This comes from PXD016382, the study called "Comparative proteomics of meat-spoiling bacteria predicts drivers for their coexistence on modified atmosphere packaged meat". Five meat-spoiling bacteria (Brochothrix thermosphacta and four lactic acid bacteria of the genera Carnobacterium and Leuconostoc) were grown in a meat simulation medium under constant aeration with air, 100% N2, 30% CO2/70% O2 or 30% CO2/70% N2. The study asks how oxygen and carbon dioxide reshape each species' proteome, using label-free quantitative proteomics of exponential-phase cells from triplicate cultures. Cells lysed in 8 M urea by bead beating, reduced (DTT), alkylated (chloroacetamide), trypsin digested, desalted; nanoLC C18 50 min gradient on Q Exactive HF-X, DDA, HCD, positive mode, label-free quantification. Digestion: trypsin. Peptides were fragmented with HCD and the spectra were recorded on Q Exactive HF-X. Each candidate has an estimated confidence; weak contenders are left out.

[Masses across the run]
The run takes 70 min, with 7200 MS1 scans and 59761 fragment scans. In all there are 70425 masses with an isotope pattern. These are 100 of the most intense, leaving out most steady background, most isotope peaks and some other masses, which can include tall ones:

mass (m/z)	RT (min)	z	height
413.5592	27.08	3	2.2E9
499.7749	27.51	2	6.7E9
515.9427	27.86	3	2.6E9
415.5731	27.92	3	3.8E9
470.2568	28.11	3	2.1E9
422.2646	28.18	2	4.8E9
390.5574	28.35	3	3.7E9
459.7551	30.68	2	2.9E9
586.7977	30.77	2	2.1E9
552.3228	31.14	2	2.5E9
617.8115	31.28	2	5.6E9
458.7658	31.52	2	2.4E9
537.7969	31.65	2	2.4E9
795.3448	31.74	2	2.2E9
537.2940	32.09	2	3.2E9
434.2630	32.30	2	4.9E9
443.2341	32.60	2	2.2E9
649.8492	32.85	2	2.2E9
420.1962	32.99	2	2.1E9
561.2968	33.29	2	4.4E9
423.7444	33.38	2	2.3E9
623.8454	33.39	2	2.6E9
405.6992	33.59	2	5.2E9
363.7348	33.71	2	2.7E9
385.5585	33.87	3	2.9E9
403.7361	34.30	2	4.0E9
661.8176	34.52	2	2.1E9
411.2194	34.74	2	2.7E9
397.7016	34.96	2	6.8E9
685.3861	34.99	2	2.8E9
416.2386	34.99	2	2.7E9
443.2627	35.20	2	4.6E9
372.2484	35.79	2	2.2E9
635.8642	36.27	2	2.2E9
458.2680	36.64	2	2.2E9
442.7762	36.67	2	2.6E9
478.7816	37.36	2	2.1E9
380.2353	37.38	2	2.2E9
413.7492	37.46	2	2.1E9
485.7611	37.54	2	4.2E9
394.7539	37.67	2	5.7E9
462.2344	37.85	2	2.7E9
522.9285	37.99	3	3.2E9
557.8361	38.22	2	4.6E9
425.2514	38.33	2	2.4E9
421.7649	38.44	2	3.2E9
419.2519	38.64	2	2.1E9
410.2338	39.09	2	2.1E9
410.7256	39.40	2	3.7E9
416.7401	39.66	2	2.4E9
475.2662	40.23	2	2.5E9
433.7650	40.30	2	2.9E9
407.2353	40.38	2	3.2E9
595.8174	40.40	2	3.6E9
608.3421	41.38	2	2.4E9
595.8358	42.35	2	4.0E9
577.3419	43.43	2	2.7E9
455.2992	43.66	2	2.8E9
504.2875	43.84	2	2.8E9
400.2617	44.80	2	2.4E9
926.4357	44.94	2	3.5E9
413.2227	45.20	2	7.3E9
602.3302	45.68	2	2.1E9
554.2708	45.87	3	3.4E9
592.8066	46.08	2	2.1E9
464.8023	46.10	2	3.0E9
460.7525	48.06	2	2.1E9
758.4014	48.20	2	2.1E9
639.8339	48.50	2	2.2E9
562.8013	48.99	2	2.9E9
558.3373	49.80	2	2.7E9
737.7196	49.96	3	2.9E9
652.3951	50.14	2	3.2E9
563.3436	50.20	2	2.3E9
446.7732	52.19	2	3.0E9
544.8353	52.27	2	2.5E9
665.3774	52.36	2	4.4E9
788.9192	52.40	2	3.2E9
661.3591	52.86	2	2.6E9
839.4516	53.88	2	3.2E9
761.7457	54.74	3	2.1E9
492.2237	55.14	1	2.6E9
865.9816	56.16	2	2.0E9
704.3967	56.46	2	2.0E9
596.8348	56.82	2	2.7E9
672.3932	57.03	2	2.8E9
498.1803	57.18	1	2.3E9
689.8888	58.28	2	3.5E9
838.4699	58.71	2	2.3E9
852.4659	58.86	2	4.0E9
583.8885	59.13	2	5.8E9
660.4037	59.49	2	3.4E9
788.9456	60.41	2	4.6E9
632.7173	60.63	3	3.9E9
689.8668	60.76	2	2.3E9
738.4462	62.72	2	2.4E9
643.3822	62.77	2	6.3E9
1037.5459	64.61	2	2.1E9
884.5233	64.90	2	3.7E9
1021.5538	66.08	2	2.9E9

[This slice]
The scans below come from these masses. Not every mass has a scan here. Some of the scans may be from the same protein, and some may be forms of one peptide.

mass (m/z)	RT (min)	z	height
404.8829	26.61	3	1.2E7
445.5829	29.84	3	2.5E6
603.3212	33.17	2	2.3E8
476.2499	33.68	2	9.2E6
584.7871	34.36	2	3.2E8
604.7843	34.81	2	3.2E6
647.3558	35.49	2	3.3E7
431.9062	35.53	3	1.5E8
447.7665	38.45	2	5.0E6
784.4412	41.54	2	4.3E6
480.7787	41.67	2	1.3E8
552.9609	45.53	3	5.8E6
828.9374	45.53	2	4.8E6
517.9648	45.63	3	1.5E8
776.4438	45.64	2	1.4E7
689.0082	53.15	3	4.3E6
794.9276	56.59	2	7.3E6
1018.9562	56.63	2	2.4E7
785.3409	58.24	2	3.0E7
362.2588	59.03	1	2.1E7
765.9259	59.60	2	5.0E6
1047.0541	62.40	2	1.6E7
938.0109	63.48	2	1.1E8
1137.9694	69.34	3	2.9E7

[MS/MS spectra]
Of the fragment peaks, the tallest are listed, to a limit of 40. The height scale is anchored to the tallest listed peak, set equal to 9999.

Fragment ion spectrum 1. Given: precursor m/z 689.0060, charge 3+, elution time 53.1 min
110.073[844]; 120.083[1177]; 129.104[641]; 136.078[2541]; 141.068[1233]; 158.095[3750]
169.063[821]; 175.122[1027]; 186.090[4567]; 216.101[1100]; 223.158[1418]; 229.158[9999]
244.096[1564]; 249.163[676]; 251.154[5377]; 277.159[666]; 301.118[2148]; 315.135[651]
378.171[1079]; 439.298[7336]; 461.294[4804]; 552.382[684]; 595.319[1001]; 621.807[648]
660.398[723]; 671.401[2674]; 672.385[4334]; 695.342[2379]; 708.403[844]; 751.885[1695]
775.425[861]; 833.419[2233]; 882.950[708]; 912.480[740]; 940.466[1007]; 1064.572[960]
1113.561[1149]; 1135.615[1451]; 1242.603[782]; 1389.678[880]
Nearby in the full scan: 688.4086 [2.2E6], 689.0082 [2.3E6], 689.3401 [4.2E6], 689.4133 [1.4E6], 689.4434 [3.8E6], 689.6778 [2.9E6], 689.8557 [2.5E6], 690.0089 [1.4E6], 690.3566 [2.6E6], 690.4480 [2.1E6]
Proposed peptide: NADVYLFESNHDIQMLR [99%]
Fragment matches: 110.073 imm(H) | 120.083 imm(F) | 136.078 imm(Y) | 158.095 a2 | 169.063 b2-NH3 | 175.122 y1 | 186.090 b2 | 301.118 b3 | 378.171 internal DVY | 621.807 y10++ | 660.398 y5 | 695.342 y11++ | 751.885 y12++ | 775.425 y6 | 833.419 y13++ | 882.950 y14++ | 912.480 y7 | 940.466 y15++ | 1113.561 y9 | 1242.603 y10 | 1389.678 y11
Another precursor seems to contribute: NEADQLIFSVDK, 2+, precursor 689.85. Ions: 244.096 b2 | 315.135 b3 | 595.319 y5 | 708.403 y6 | 1064.572 y9 | 1135.615 y10

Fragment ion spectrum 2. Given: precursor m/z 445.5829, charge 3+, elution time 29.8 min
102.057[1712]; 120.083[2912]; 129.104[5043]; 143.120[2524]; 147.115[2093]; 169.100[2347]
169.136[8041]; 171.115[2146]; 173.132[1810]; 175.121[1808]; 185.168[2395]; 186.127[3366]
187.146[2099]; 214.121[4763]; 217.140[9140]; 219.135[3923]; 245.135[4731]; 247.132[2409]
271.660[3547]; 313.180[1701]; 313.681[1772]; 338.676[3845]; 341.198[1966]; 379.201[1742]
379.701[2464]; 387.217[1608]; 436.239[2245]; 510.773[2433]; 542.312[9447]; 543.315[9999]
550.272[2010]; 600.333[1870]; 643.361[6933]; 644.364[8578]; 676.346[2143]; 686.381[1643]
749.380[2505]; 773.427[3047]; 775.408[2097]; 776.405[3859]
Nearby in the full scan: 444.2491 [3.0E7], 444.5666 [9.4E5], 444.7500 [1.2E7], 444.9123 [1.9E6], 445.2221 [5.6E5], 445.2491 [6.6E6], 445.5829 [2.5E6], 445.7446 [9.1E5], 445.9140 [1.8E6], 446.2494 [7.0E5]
Proposed peptide: no reliable match

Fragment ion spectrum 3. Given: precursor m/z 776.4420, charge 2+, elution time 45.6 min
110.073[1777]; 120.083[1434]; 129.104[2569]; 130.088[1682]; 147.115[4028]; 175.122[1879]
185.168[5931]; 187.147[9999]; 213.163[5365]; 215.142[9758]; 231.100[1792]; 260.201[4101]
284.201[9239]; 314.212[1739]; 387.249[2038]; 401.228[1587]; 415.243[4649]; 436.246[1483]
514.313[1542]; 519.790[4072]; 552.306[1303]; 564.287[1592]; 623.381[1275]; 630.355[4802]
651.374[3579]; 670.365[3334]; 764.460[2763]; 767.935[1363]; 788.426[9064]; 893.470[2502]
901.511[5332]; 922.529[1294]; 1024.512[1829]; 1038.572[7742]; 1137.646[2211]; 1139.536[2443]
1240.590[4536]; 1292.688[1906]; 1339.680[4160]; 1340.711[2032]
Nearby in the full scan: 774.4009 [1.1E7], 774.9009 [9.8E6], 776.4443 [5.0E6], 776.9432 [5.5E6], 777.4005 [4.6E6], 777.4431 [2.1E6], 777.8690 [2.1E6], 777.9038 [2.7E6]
Proposed peptide: VIAMVHLGTPSGEIK [99%]
Fragment matches: 110.073 imm(H) | 129.104 y1-H2O | 130.088 y1-NH3 | 147.115 y1 | 185.168 a2 | 213.163 b2 | 260.201 y2 | 284.201 b3 | 387.249 a4 | 415.243 b4 | 514.313 b5 | 519.790 y10++ | 623.381 a6 | 630.355 y6 | 651.374 b6 | 670.365 y13++ | 764.460 b7 | 767.935 p-NH3++ | 788.426 y8 | 901.511 y9 | 922.529 b9 | 1038.572 y10 | 1137.646 y11 | 1292.688 b13
Another precursor seems to contribute: TIVTDMDGTALTSTK, 2+, precursor 777.40. Ions: 215.142 b2 | 314.212 b3 | 436.246 y4 | 893.470 y9 | 1024.512 y10 | 1139.536 y11 | 1240.590 y12

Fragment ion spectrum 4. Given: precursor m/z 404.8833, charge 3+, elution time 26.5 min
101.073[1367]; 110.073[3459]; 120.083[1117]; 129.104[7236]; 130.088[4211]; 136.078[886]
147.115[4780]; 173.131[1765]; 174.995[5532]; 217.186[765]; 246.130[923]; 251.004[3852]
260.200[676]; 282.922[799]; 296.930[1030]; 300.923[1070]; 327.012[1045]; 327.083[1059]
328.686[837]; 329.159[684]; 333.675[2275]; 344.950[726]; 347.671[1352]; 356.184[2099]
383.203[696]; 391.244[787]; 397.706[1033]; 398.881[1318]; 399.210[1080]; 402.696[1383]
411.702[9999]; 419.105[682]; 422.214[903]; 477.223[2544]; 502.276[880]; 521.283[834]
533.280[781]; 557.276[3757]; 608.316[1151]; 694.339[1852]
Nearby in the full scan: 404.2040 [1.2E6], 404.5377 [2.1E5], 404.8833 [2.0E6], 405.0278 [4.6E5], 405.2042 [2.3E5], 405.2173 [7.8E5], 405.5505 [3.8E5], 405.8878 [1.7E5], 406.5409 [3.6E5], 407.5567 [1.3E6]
Proposed peptide: GRDIDHQMIK [99%]
Fragment matches: 101.073 imm(Q) | 110.073 imm(H) | 129.104 y1-H2O | 130.088 y1-NH3 | 147.115 y1 | 260.200 y2 | 328.686 y5++ | 329.159 b3 | 347.671 b6++ | 391.244 y3 | 398.881 p-H2O+++ | 399.210 p-NH3+++ | 402.696 b7-H2O++ | 411.702 b7++ | 477.223 b8++ | 502.276 y4-NH3 | 557.276 b5 | 694.339 b6

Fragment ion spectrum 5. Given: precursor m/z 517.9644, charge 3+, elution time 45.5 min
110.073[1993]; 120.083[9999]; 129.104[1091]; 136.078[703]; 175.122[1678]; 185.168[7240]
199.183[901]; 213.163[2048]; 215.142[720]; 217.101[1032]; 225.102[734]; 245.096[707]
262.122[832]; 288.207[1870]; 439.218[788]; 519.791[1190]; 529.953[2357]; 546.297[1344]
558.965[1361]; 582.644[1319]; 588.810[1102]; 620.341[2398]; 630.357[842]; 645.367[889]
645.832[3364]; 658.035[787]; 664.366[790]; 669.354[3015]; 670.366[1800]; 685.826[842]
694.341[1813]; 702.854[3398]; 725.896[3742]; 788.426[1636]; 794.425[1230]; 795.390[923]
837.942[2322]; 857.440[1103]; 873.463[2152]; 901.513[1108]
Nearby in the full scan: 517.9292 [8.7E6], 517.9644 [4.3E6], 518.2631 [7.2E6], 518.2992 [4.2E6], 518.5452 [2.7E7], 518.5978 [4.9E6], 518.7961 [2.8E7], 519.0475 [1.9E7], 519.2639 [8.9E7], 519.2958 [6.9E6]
Same neutral mass as scan 3, at another charge and at about the same time. Recurring here: scan 3's b2, y6, y8, y9, y10++ and y13++.
Proposed peptide: VIAMVHLGTPSGEIK [90%]
Fragment matches: 110.073 imm(H) | 129.104 y1-H2O | 185.168 a2 | 213.163 b2 | 439.218 internal AMVH | 519.791 y10++ | 630.357 y6 | 670.366 y13++ | 788.426 y8 | 901.513 y9

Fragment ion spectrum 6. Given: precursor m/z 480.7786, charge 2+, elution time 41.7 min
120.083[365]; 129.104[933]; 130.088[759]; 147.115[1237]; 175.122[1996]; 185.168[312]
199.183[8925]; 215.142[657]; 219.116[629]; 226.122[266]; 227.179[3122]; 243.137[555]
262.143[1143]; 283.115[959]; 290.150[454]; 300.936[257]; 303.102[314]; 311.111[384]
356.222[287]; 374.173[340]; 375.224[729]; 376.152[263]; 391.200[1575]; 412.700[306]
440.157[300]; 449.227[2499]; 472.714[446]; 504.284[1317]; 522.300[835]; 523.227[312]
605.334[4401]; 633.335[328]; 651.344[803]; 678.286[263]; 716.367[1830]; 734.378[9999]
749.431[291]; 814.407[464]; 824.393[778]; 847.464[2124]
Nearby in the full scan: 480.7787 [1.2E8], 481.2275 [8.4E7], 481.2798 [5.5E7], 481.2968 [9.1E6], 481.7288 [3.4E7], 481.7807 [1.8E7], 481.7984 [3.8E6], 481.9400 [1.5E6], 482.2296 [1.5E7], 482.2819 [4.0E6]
Proposed peptide: LLETLTDR [99%]
Fragment matches: 175.122 y1 | 199.183 a2 | 215.142 internal TL | 227.179 b2 | 243.137 internal LE | 290.150 y2 | 356.222 b3 | 374.173 y3-NH3 | 391.200 y3 | 504.284 y4 | 605.334 y5 | 716.367 y6-H2O | 734.378 y6 | 847.464 y7
Another precursor seems to contribute: M(ox)YEFLDK, 2+, precursor 481.23. Ions: 147.115 y1 | 262.143 y2 | 311.111 b2 | 440.157 b3 | 522.300 y4 | 651.344 y5 | 814.407 y6

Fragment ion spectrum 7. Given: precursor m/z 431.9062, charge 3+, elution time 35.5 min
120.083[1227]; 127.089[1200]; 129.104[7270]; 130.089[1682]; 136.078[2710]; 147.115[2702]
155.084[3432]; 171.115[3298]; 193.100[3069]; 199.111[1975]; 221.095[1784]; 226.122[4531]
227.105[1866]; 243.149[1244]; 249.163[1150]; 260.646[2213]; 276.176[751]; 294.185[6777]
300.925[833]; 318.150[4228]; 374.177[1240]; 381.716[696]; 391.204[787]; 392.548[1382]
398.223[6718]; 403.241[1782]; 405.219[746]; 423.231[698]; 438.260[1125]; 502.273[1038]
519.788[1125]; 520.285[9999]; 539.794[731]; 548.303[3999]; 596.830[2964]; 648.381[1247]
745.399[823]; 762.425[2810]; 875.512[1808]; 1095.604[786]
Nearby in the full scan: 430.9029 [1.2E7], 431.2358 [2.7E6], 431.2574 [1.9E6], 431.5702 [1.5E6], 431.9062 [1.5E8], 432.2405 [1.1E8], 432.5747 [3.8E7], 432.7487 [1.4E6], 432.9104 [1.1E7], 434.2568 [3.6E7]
Proposed peptide: TPGYINKPEFK [99%]
Fragment matches: 120.083 imm(F) | 127.089 internal PG-CO | 129.104 y1-H2O | 130.089 y1-NH3 | 136.078 imm(Y) | 147.115 y1 | 155.084 internal PG | 171.115 a2 | 193.100 internal GY-CO | 199.111 b2 | 221.095 internal GY | 227.105 internal PE | 243.149 internal NK | 260.646 y4++ | 276.176 y2-H2O | 294.185 y2 | 318.150 internal PGY | 374.177 internal PEF | 381.716 y6++ | 391.204 internal YIN | 398.223 y10+++ | 405.219 y3-H2O | 423.231 y3 | 438.260 y7++ | 502.273 y4-H2O | 519.788 y8++ | 520.285 y4 | 539.794 y9-NH3++ | 548.303 y9++ | 596.830 y10++ | 648.381 y5 | 745.399 y6-NH3 | 762.425 y6 | 875.512 y7 | 1095.604 y9

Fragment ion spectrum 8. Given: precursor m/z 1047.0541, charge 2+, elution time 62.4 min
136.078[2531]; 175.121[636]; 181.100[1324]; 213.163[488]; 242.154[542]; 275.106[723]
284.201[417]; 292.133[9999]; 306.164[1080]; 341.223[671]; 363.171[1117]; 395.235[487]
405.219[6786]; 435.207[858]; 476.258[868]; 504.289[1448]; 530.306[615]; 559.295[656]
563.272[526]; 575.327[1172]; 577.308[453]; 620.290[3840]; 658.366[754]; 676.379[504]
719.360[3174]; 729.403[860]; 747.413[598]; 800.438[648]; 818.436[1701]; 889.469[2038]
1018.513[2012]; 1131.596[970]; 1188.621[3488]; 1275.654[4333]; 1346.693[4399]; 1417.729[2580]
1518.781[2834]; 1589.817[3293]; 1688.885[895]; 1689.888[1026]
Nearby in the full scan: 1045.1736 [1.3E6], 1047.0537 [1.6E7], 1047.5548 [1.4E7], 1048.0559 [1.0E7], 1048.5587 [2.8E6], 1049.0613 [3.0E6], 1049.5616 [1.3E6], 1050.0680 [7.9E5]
Proposed peptide: YQLVATAASGLEAVVGQEMR [99%]
Fragment matches: 136.078 imm(Y) | 175.121 y1 | 213.163 internal LV | 242.154 internal QL | 275.106 b2-NH3 | 284.201 internal LVA | 292.133 b2 | 306.164 y2 | 341.223 internal QLV | 405.219 b3 | 435.207 y3 | 504.289 b4 | 563.272 y4 | 575.327 b5 | 620.290 y5 | 658.366 b6-H2O | 676.379 b6 | 719.360 y6 | 729.403 b7-H2O | 747.413 b7 | 800.438 b8-H2O | 889.469 y8 | 1018.513 y9 | 1131.596 y10 | 1188.621 y11 | 1346.693 y13 | 1417.729 y14 | 1518.781 y15 | 1589.817 y16 | 1688.885 y17 | 1689.888 y17 13C

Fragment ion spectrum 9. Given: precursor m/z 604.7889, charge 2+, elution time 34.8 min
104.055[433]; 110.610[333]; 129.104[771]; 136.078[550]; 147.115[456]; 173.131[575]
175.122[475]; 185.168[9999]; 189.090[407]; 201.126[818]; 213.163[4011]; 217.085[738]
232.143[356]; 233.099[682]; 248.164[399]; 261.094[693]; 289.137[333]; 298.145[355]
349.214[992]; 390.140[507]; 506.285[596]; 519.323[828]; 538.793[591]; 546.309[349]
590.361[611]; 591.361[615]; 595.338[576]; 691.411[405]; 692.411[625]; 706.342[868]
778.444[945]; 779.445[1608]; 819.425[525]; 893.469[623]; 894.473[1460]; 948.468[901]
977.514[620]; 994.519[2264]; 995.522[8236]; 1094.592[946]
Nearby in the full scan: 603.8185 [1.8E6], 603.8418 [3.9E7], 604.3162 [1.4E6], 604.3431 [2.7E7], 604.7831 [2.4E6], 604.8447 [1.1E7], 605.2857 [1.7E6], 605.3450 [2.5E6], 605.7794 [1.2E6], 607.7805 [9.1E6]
Proposed peptide: MEELC(cam)QSVGR [80%]
Fragment matches: 104.055 imm(M) | 175.122 y1 | 232.143 y2 | 233.099 a2 | 261.094 b2 | 390.140 b3 | 546.309 y5 | 706.342 y6 | 819.425 y7 | 948.468 y8

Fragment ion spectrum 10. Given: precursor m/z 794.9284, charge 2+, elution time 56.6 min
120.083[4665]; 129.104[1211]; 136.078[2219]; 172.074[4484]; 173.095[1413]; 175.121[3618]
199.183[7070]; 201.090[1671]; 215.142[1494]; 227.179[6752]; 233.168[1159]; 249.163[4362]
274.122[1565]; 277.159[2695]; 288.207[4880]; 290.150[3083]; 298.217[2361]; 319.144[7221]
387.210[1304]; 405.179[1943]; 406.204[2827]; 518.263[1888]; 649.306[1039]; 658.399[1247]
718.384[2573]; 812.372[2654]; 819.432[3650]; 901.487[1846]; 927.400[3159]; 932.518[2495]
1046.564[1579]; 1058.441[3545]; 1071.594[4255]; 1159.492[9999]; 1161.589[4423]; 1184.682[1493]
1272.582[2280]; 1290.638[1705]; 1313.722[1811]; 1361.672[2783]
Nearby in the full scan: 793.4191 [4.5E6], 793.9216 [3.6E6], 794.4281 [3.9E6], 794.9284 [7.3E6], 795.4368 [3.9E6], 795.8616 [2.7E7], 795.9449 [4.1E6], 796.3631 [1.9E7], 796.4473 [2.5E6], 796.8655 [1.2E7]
Proposed peptide: (ac)-M(ox)IIGIGIDTVDLDR [90%]
Fragment matches: 175.121 y1 | 290.150 y2 | 518.263 y4 | 718.384 y6 | 1071.594 b10
Another precursor seems to contribute: GNFITMDYMDDIR, 2+, precursor 795.86. Ions: 172.074 b2 | 288.207 y2 | 319.144 b3 | 649.306 y5 | 812.372 y6 | 927.400 y7 | 1058.441 y8 | 1159.492 y9 | 1272.582 y10

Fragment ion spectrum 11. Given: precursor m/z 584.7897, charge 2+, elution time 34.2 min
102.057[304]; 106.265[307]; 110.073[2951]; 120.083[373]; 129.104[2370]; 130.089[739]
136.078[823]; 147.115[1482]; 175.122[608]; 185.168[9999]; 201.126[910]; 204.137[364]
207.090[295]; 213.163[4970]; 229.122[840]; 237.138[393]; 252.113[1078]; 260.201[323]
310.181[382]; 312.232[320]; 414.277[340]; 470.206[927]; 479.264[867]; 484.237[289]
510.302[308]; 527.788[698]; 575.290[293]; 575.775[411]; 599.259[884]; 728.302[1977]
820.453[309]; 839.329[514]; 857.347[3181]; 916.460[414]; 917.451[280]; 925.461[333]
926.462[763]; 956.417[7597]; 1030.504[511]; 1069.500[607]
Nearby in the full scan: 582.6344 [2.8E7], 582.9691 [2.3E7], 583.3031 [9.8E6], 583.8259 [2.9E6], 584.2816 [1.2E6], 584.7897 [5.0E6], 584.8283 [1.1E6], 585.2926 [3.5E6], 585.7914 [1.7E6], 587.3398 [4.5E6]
Proposed peptide: VIVEEEC(cam)YK [99%]
Fragment matches: 102.057 imm(E) | 129.104 y1-H2O | 130.089 y1-NH3 | 136.078 imm(Y) | 147.115 y1 | 185.168 a2 | 201.126 internal VE-CO | 213.163 b2 | 229.122 internal VE | 310.181 y2 | 312.232 b3 | 599.259 y4 | 728.302 y5 | 839.329 y6-H2O | 857.347 y6 | 956.417 y7 | 1069.500 y8

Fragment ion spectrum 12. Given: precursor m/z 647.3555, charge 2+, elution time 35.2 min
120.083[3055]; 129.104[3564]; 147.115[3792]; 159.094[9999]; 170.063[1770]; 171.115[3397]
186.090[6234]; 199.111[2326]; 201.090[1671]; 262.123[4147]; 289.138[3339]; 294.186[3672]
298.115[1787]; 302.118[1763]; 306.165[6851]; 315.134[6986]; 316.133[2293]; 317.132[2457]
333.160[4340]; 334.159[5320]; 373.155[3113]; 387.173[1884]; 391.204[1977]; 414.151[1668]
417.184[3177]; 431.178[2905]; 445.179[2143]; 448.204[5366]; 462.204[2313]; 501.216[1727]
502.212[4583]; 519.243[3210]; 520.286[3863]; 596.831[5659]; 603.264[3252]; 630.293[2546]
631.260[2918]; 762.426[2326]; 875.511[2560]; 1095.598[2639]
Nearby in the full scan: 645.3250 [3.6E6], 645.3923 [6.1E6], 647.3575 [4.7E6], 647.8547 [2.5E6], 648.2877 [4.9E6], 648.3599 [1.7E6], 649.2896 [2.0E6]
Same neutral mass as scan 7, in a different charge state and at about the same time. Recurring here: scan 7's b2, y1, y2, y4, y6, y7, y9 and y10++.
Proposed peptide: TPGYINKPEFK [99%]
Fragment matches: 120.083 imm(F) | 129.104 y1-H2O | 147.115 y1 | 171.115 a2 | 199.111 b2 | 294.186 y2 | 391.204 internal YIN | 520.286 y4 | 596.831 y10++ | 762.426 y6 | 875.511 y7 | 1095.598 y9

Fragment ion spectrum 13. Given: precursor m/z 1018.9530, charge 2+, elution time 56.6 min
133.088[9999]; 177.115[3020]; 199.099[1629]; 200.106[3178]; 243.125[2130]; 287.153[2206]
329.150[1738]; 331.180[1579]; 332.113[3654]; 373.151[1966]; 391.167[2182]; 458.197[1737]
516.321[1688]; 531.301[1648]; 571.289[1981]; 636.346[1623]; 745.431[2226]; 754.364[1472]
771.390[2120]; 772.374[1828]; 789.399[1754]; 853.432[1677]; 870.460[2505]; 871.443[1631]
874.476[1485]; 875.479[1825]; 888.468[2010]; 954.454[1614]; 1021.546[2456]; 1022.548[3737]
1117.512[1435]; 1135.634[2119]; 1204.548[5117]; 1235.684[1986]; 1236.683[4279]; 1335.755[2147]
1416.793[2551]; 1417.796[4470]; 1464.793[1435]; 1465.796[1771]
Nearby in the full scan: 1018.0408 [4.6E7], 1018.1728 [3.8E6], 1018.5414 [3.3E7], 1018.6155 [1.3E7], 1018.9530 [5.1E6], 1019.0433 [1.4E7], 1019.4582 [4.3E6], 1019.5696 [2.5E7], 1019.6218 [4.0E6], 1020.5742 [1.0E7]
Proposed peptide: SDEVSDTVSYADVFDTMR [60%]
Fragment matches: 332.113 b3 | 954.454 y8 | 1117.512 y9 | 1204.548 y10

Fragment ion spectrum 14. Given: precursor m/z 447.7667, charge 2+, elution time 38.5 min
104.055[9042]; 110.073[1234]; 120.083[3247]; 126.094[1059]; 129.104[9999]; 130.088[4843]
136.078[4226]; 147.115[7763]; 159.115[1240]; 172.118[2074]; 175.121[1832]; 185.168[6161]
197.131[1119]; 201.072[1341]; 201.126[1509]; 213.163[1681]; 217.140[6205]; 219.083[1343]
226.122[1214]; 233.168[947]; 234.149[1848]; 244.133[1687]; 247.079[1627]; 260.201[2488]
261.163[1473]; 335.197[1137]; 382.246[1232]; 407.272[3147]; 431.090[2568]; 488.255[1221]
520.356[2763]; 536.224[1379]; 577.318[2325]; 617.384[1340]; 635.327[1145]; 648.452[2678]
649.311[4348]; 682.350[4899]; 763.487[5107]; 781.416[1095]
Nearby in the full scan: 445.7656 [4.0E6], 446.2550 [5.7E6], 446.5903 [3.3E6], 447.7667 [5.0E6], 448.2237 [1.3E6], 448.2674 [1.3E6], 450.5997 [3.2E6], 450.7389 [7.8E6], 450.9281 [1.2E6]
Proposed peptide: MDKIFLK [99%]
Fragment matches: 104.055 imm(M) | 120.083 imm(F) | 129.104 y1-H2O | 130.088 y1-NH3 | 147.115 y1 | 219.083 a2 | 233.168 internal IF-CO | 244.133 internal DK | 247.079 b2 | 260.201 y2 | 261.163 internal IF | 382.246 y6++ | 407.272 y3 | 488.255 b4 | 520.356 y4 | 635.327 b5 | 648.452 y5 | 763.487 y6

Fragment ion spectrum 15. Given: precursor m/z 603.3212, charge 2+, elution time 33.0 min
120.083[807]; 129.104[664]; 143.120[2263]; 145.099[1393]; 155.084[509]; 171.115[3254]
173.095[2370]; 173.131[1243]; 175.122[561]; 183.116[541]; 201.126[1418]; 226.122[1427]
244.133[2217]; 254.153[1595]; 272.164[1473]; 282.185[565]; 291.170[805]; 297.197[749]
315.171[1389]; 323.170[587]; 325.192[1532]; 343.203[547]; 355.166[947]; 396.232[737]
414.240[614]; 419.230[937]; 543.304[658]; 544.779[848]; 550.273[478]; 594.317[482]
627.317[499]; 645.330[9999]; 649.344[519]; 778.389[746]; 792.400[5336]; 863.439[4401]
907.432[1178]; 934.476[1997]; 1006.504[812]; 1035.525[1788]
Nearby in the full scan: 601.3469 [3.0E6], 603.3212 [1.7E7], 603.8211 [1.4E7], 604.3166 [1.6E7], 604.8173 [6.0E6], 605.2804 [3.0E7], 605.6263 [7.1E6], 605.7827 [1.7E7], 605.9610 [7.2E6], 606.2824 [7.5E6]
Proposed peptide: VATAAFPEQSGK [99%]
Fragment matches: 120.083 imm(F) | 129.104 y1-H2O | 143.120 a2 | 145.099 internal AT-CO | 155.084 internal AT-H2O | 171.115 b2 | 173.095 internal AT | 226.122 internal ATA-H2O | 244.133 internal ATA | 254.153 b3-H2O | 272.164 b3 | 291.170 y3 | 315.171 internal ATAA | 323.170 y6++ | 325.192 b4-H2O | 343.203 b4 | 355.166 internal PEQ | 396.232 b5-H2O | 414.240 b5 | 419.230 y4 | 543.304 b6-H2O | 544.779 y11-H2O++ | 594.317 p-H2O++ | 627.317 y6-H2O | 645.330 y6 | 792.400 y7 | 863.439 y8 | 934.476 y9 | 1035.525 y10
Another precursor seems to contribute: VTVEEVNAAM(ox)K, 2+, precursor 603.81. Ions: 201.126 b2 | 550.273 y5 | 649.344 y6 | 778.389 y7 | 907.432 y8 | 1006.504 y9

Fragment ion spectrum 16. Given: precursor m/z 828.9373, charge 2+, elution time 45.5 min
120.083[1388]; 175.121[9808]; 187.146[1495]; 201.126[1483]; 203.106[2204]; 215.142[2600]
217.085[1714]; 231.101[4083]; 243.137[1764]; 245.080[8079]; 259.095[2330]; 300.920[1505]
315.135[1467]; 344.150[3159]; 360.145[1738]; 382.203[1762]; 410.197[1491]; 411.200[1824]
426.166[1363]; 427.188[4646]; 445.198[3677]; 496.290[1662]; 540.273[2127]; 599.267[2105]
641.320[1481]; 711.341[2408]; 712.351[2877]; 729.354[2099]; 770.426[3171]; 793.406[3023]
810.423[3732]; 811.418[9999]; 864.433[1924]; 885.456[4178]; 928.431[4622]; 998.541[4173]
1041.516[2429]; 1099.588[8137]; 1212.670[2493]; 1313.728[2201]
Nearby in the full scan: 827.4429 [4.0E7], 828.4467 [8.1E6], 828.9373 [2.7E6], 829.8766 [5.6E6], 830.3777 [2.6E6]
Proposed peptide: DEVTLTLDTSGAGLHK [90%]
Fragment matches: 217.085 a2 | 245.080 b2 | 344.150 b3 | 427.188 b4-H2O | 445.198 b4 | 540.273 b5-H2O | 641.320 b6-H2O | 770.426 y8 | 885.456 y9 | 998.541 y10 | 1099.588 y11 | 1212.670 y12 | 1313.728 y13
Another precursor seems to contribute: TEEEELTDIYNM(ox)R, 2+, precursor 829.88. Ions: 175.121 y1 | 231.101 b2 | 360.145 b3 | 599.267 y4 | 712.351 y5 | 928.431 y7 | 1041.516 y8

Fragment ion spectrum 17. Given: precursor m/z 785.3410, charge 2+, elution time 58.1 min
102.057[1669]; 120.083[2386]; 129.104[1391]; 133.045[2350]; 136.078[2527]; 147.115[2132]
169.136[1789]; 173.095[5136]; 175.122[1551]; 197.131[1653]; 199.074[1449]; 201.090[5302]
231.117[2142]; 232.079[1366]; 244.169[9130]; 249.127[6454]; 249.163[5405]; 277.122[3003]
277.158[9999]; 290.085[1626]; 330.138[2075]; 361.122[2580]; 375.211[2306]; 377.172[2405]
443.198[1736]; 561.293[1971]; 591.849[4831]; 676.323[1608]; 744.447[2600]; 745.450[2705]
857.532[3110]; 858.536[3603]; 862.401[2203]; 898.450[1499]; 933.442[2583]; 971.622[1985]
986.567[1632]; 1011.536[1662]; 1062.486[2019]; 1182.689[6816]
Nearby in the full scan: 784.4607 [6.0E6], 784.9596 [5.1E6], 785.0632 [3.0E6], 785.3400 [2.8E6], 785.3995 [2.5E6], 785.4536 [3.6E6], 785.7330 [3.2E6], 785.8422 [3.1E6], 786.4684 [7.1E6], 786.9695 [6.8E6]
Proposed peptide: EFAC(cam)EAWDWMPK [99%]
Fragment matches: 102.057 a1 | 120.083 imm(F) | 129.104 y1-H2O | 133.045 imm(C(cam)) | 147.115 y1 | 244.169 y2 | 249.127 a2 | 277.122 b2 | 361.122 internal AC(cam)E | 375.211 y3 | 561.293 y4 | 676.323 y5 | 862.401 y6 | 933.442 y7 | 1062.486 y8

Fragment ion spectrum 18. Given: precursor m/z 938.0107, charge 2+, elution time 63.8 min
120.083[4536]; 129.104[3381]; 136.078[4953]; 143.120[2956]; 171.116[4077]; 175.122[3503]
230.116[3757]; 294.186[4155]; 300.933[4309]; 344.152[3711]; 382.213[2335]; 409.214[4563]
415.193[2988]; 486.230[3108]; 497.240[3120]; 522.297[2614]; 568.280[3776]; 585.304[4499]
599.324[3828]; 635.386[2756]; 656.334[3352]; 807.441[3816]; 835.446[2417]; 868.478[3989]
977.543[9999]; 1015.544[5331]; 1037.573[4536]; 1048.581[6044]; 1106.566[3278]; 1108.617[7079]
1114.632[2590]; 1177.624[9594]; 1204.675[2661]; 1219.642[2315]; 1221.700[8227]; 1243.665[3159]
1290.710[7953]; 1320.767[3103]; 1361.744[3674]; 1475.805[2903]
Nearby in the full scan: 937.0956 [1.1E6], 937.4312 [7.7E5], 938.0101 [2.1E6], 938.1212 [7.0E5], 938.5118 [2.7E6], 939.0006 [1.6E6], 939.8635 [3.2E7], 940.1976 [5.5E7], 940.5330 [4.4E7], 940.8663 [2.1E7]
Proposed peptide: VATQNAIEAGLGDIIDFK [99%]
Fragment matches: 120.083 imm(F) | 129.104 y1-H2O | 143.120 a2 | 171.116 b2 | 230.116 internal TQ | 294.186 y2 | 382.213 b4-H2O | 409.214 y3 | 497.240 b5-NH3 | 522.297 y4 | 568.280 b6-NH3 | 585.304 b6 | 635.386 y5 | 807.441 y7 | 977.543 y9 | 1048.581 y10 | 1177.624 y11 | 1290.710 y12 | 1361.744 y13 | 1475.805 y14

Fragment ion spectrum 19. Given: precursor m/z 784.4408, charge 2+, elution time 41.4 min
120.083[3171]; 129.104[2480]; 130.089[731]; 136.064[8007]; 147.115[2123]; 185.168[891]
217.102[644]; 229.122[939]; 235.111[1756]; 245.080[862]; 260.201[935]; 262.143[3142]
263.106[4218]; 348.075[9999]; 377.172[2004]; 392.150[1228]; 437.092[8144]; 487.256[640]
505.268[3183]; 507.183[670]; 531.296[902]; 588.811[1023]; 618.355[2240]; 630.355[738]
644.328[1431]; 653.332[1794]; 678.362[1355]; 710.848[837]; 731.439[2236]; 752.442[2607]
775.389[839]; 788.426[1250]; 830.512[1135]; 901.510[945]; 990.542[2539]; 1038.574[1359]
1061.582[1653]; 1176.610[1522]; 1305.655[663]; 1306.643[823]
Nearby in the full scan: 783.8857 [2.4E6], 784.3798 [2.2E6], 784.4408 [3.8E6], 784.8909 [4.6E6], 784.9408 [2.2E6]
Against scan 5, this peptide measures about 16.00 Da heavier. Shared peaks include that scan's y6, y8 and y9. Shifted by that mass, divided by the ion's charge: scan 5's y13++ to 678.362.
Proposed peptide: VIAM(ox)VHLGTPSGEIK [90%]
Fragment matches: 129.104 y1-H2O | 130.089 y1-NH3 | 147.115 y1 | 185.168 a2 | 260.201 y2 | 630.355 y6 | 678.362 y13++ | 752.442 p-CH4SO++ | 788.426 y8 | 901.510 y9 | 1038.574 y10
Another precursor seems to contribute: FDENAC(cam)VIIKDDK, 2+, precursor 783.89. Ions: 262.143 y2 | 263.106 b2 | 377.172 y3 | 392.150 b3 | 505.268 y4 | 618.355 y5 | 731.439 y6 | 830.512 y7 | 990.542 y8 | 1061.582 y9

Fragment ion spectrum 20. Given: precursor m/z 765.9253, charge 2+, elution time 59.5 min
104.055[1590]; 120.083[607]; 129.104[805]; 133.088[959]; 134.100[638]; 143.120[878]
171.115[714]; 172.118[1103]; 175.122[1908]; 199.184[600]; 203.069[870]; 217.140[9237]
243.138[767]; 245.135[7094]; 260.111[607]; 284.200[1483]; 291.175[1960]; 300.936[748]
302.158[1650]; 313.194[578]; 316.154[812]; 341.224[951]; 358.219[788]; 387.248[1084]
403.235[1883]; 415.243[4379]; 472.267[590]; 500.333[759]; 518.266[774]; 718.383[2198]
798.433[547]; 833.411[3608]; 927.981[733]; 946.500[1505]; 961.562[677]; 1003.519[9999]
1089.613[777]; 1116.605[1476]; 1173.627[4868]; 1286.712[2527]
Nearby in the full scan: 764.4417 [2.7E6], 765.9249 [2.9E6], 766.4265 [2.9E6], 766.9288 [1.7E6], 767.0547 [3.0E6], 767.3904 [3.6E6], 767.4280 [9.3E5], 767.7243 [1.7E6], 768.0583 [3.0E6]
Against scan 10, the neutral mass is about 58.01 Da lighter. Shared peaks include that scan's y1, y4 and y6.
Proposed peptide: MIIGIGIDTVDLDR [99%]
Fragment matches: 104.055 imm(M) | 143.120 internal IG-CO | 171.115 internal IG | 175.122 y1 | 217.140 a2 | 245.135 b2 | 284.200 internal IIG | 316.154 internal DTV | 341.224 internal IGIG | 358.219 b3 | 387.248 a4 | 403.235 y3 | 415.243 b4 | 518.266 y4 | 718.383 y6 | 833.411 y7 | 946.500 y8 | 1003.519 y9 | 1116.605 y10 | 1173.627 y11 | 1286.712 y12

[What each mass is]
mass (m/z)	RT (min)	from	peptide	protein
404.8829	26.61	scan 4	GRDIDHQMIK	Class I SAM-dependent RNA methyltransferase (A0A1D2KLR2)
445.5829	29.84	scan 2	unlabelled	-
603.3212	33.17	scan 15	VATAAFPEQSGK	Nitroreductase domain-containing protein (A0A1D2LPN2)
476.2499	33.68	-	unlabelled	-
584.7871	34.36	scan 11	VIVEEEC(cam)YK	folB
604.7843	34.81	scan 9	MEELC(cam)QSVGR (uncertain)	Putative hydrolase, walJ (A0A2X0RMB4), if the peptide is right
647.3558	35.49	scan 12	TPGYINKPEFK	Nitroreductase domain-containing protein (A0A1D2LPN2)
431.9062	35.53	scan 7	TPGYINKPEFK	Nitroreductase domain-containing protein (A0A1D2LPN2)
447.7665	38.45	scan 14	MDKIFLK	folB
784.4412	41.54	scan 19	VIAM(ox)VHLGTPSGEIK	Nitroreductase domain-containing protein (A0A1D2LPN2)
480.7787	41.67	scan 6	LLETLTDR	folB
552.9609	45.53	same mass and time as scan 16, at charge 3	DEVTLTLDTSGAGLHK	Class I SAM-dependent RNA methyltransferase (A0A1D2KLR2)
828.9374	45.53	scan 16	DEVTLTLDTSGAGLHK	Class I SAM-dependent RNA methyltransferase (A0A1D2KLR2)
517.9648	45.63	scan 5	VIAMVHLGTPSGEIK	Nitroreductase domain-containing protein (A0A1D2LPN2)
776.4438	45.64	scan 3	VIAMVHLGTPSGEIK	Nitroreductase domain-containing protein (A0A1D2LPN2)
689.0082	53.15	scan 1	NADVYLFESNHDIQMLR	Putative hydrolase, walJ (A0A2X0RMB4)
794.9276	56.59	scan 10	(ac)-M(ox)IIGIGIDTVDLDR	acpS
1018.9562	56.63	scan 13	SDEVSDTVSYADVFDTMR (uncertain)	folB, if the peptide is right
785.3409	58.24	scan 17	EFAC(cam)EAWDWMPK	Class I SAM-dependent RNA methyltransferase (A0A1D2KLR2)
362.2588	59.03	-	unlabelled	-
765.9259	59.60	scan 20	MIIGIGIDTVDLDR	acpS
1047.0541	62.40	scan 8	YQLVATAASGLEAVVGQEMR	Class I SAM-dependent RNA methyltransferase (A0A1D2KLR2)
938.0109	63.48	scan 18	VATQNAIEAGLGDIIDFK	Class I SAM-dependent RNA methyltransferase (A0A1D2KLR2)
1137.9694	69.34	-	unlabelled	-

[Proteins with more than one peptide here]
- Scans 3, 5, 7, 12, 15 and 19: 3 peptides of Nitroreductase domain-containing protein (CNY62_03280, A0A1D2LPN2). These scans cover residues 61-72, 126-136 and 147-161 of its 178 residues.
- Scans 4, 8, 16, 17 and 18: 5 peptides of Class I SAM-dependent RNA methyltransferase (CNY62_10755, A0A1D2KLR2). These scans cover residues 5-24, 148-163, 223-234 and 258-285 of its 384 residues.
- Scans 6, 11 and 14: 3 peptides of 7,8-dihydroneopterin aldolase (folB, A0A1D2LGS3). These scans cover residues 1-7 and 62-78 of its 123 residues. Scan 13 may belong here too.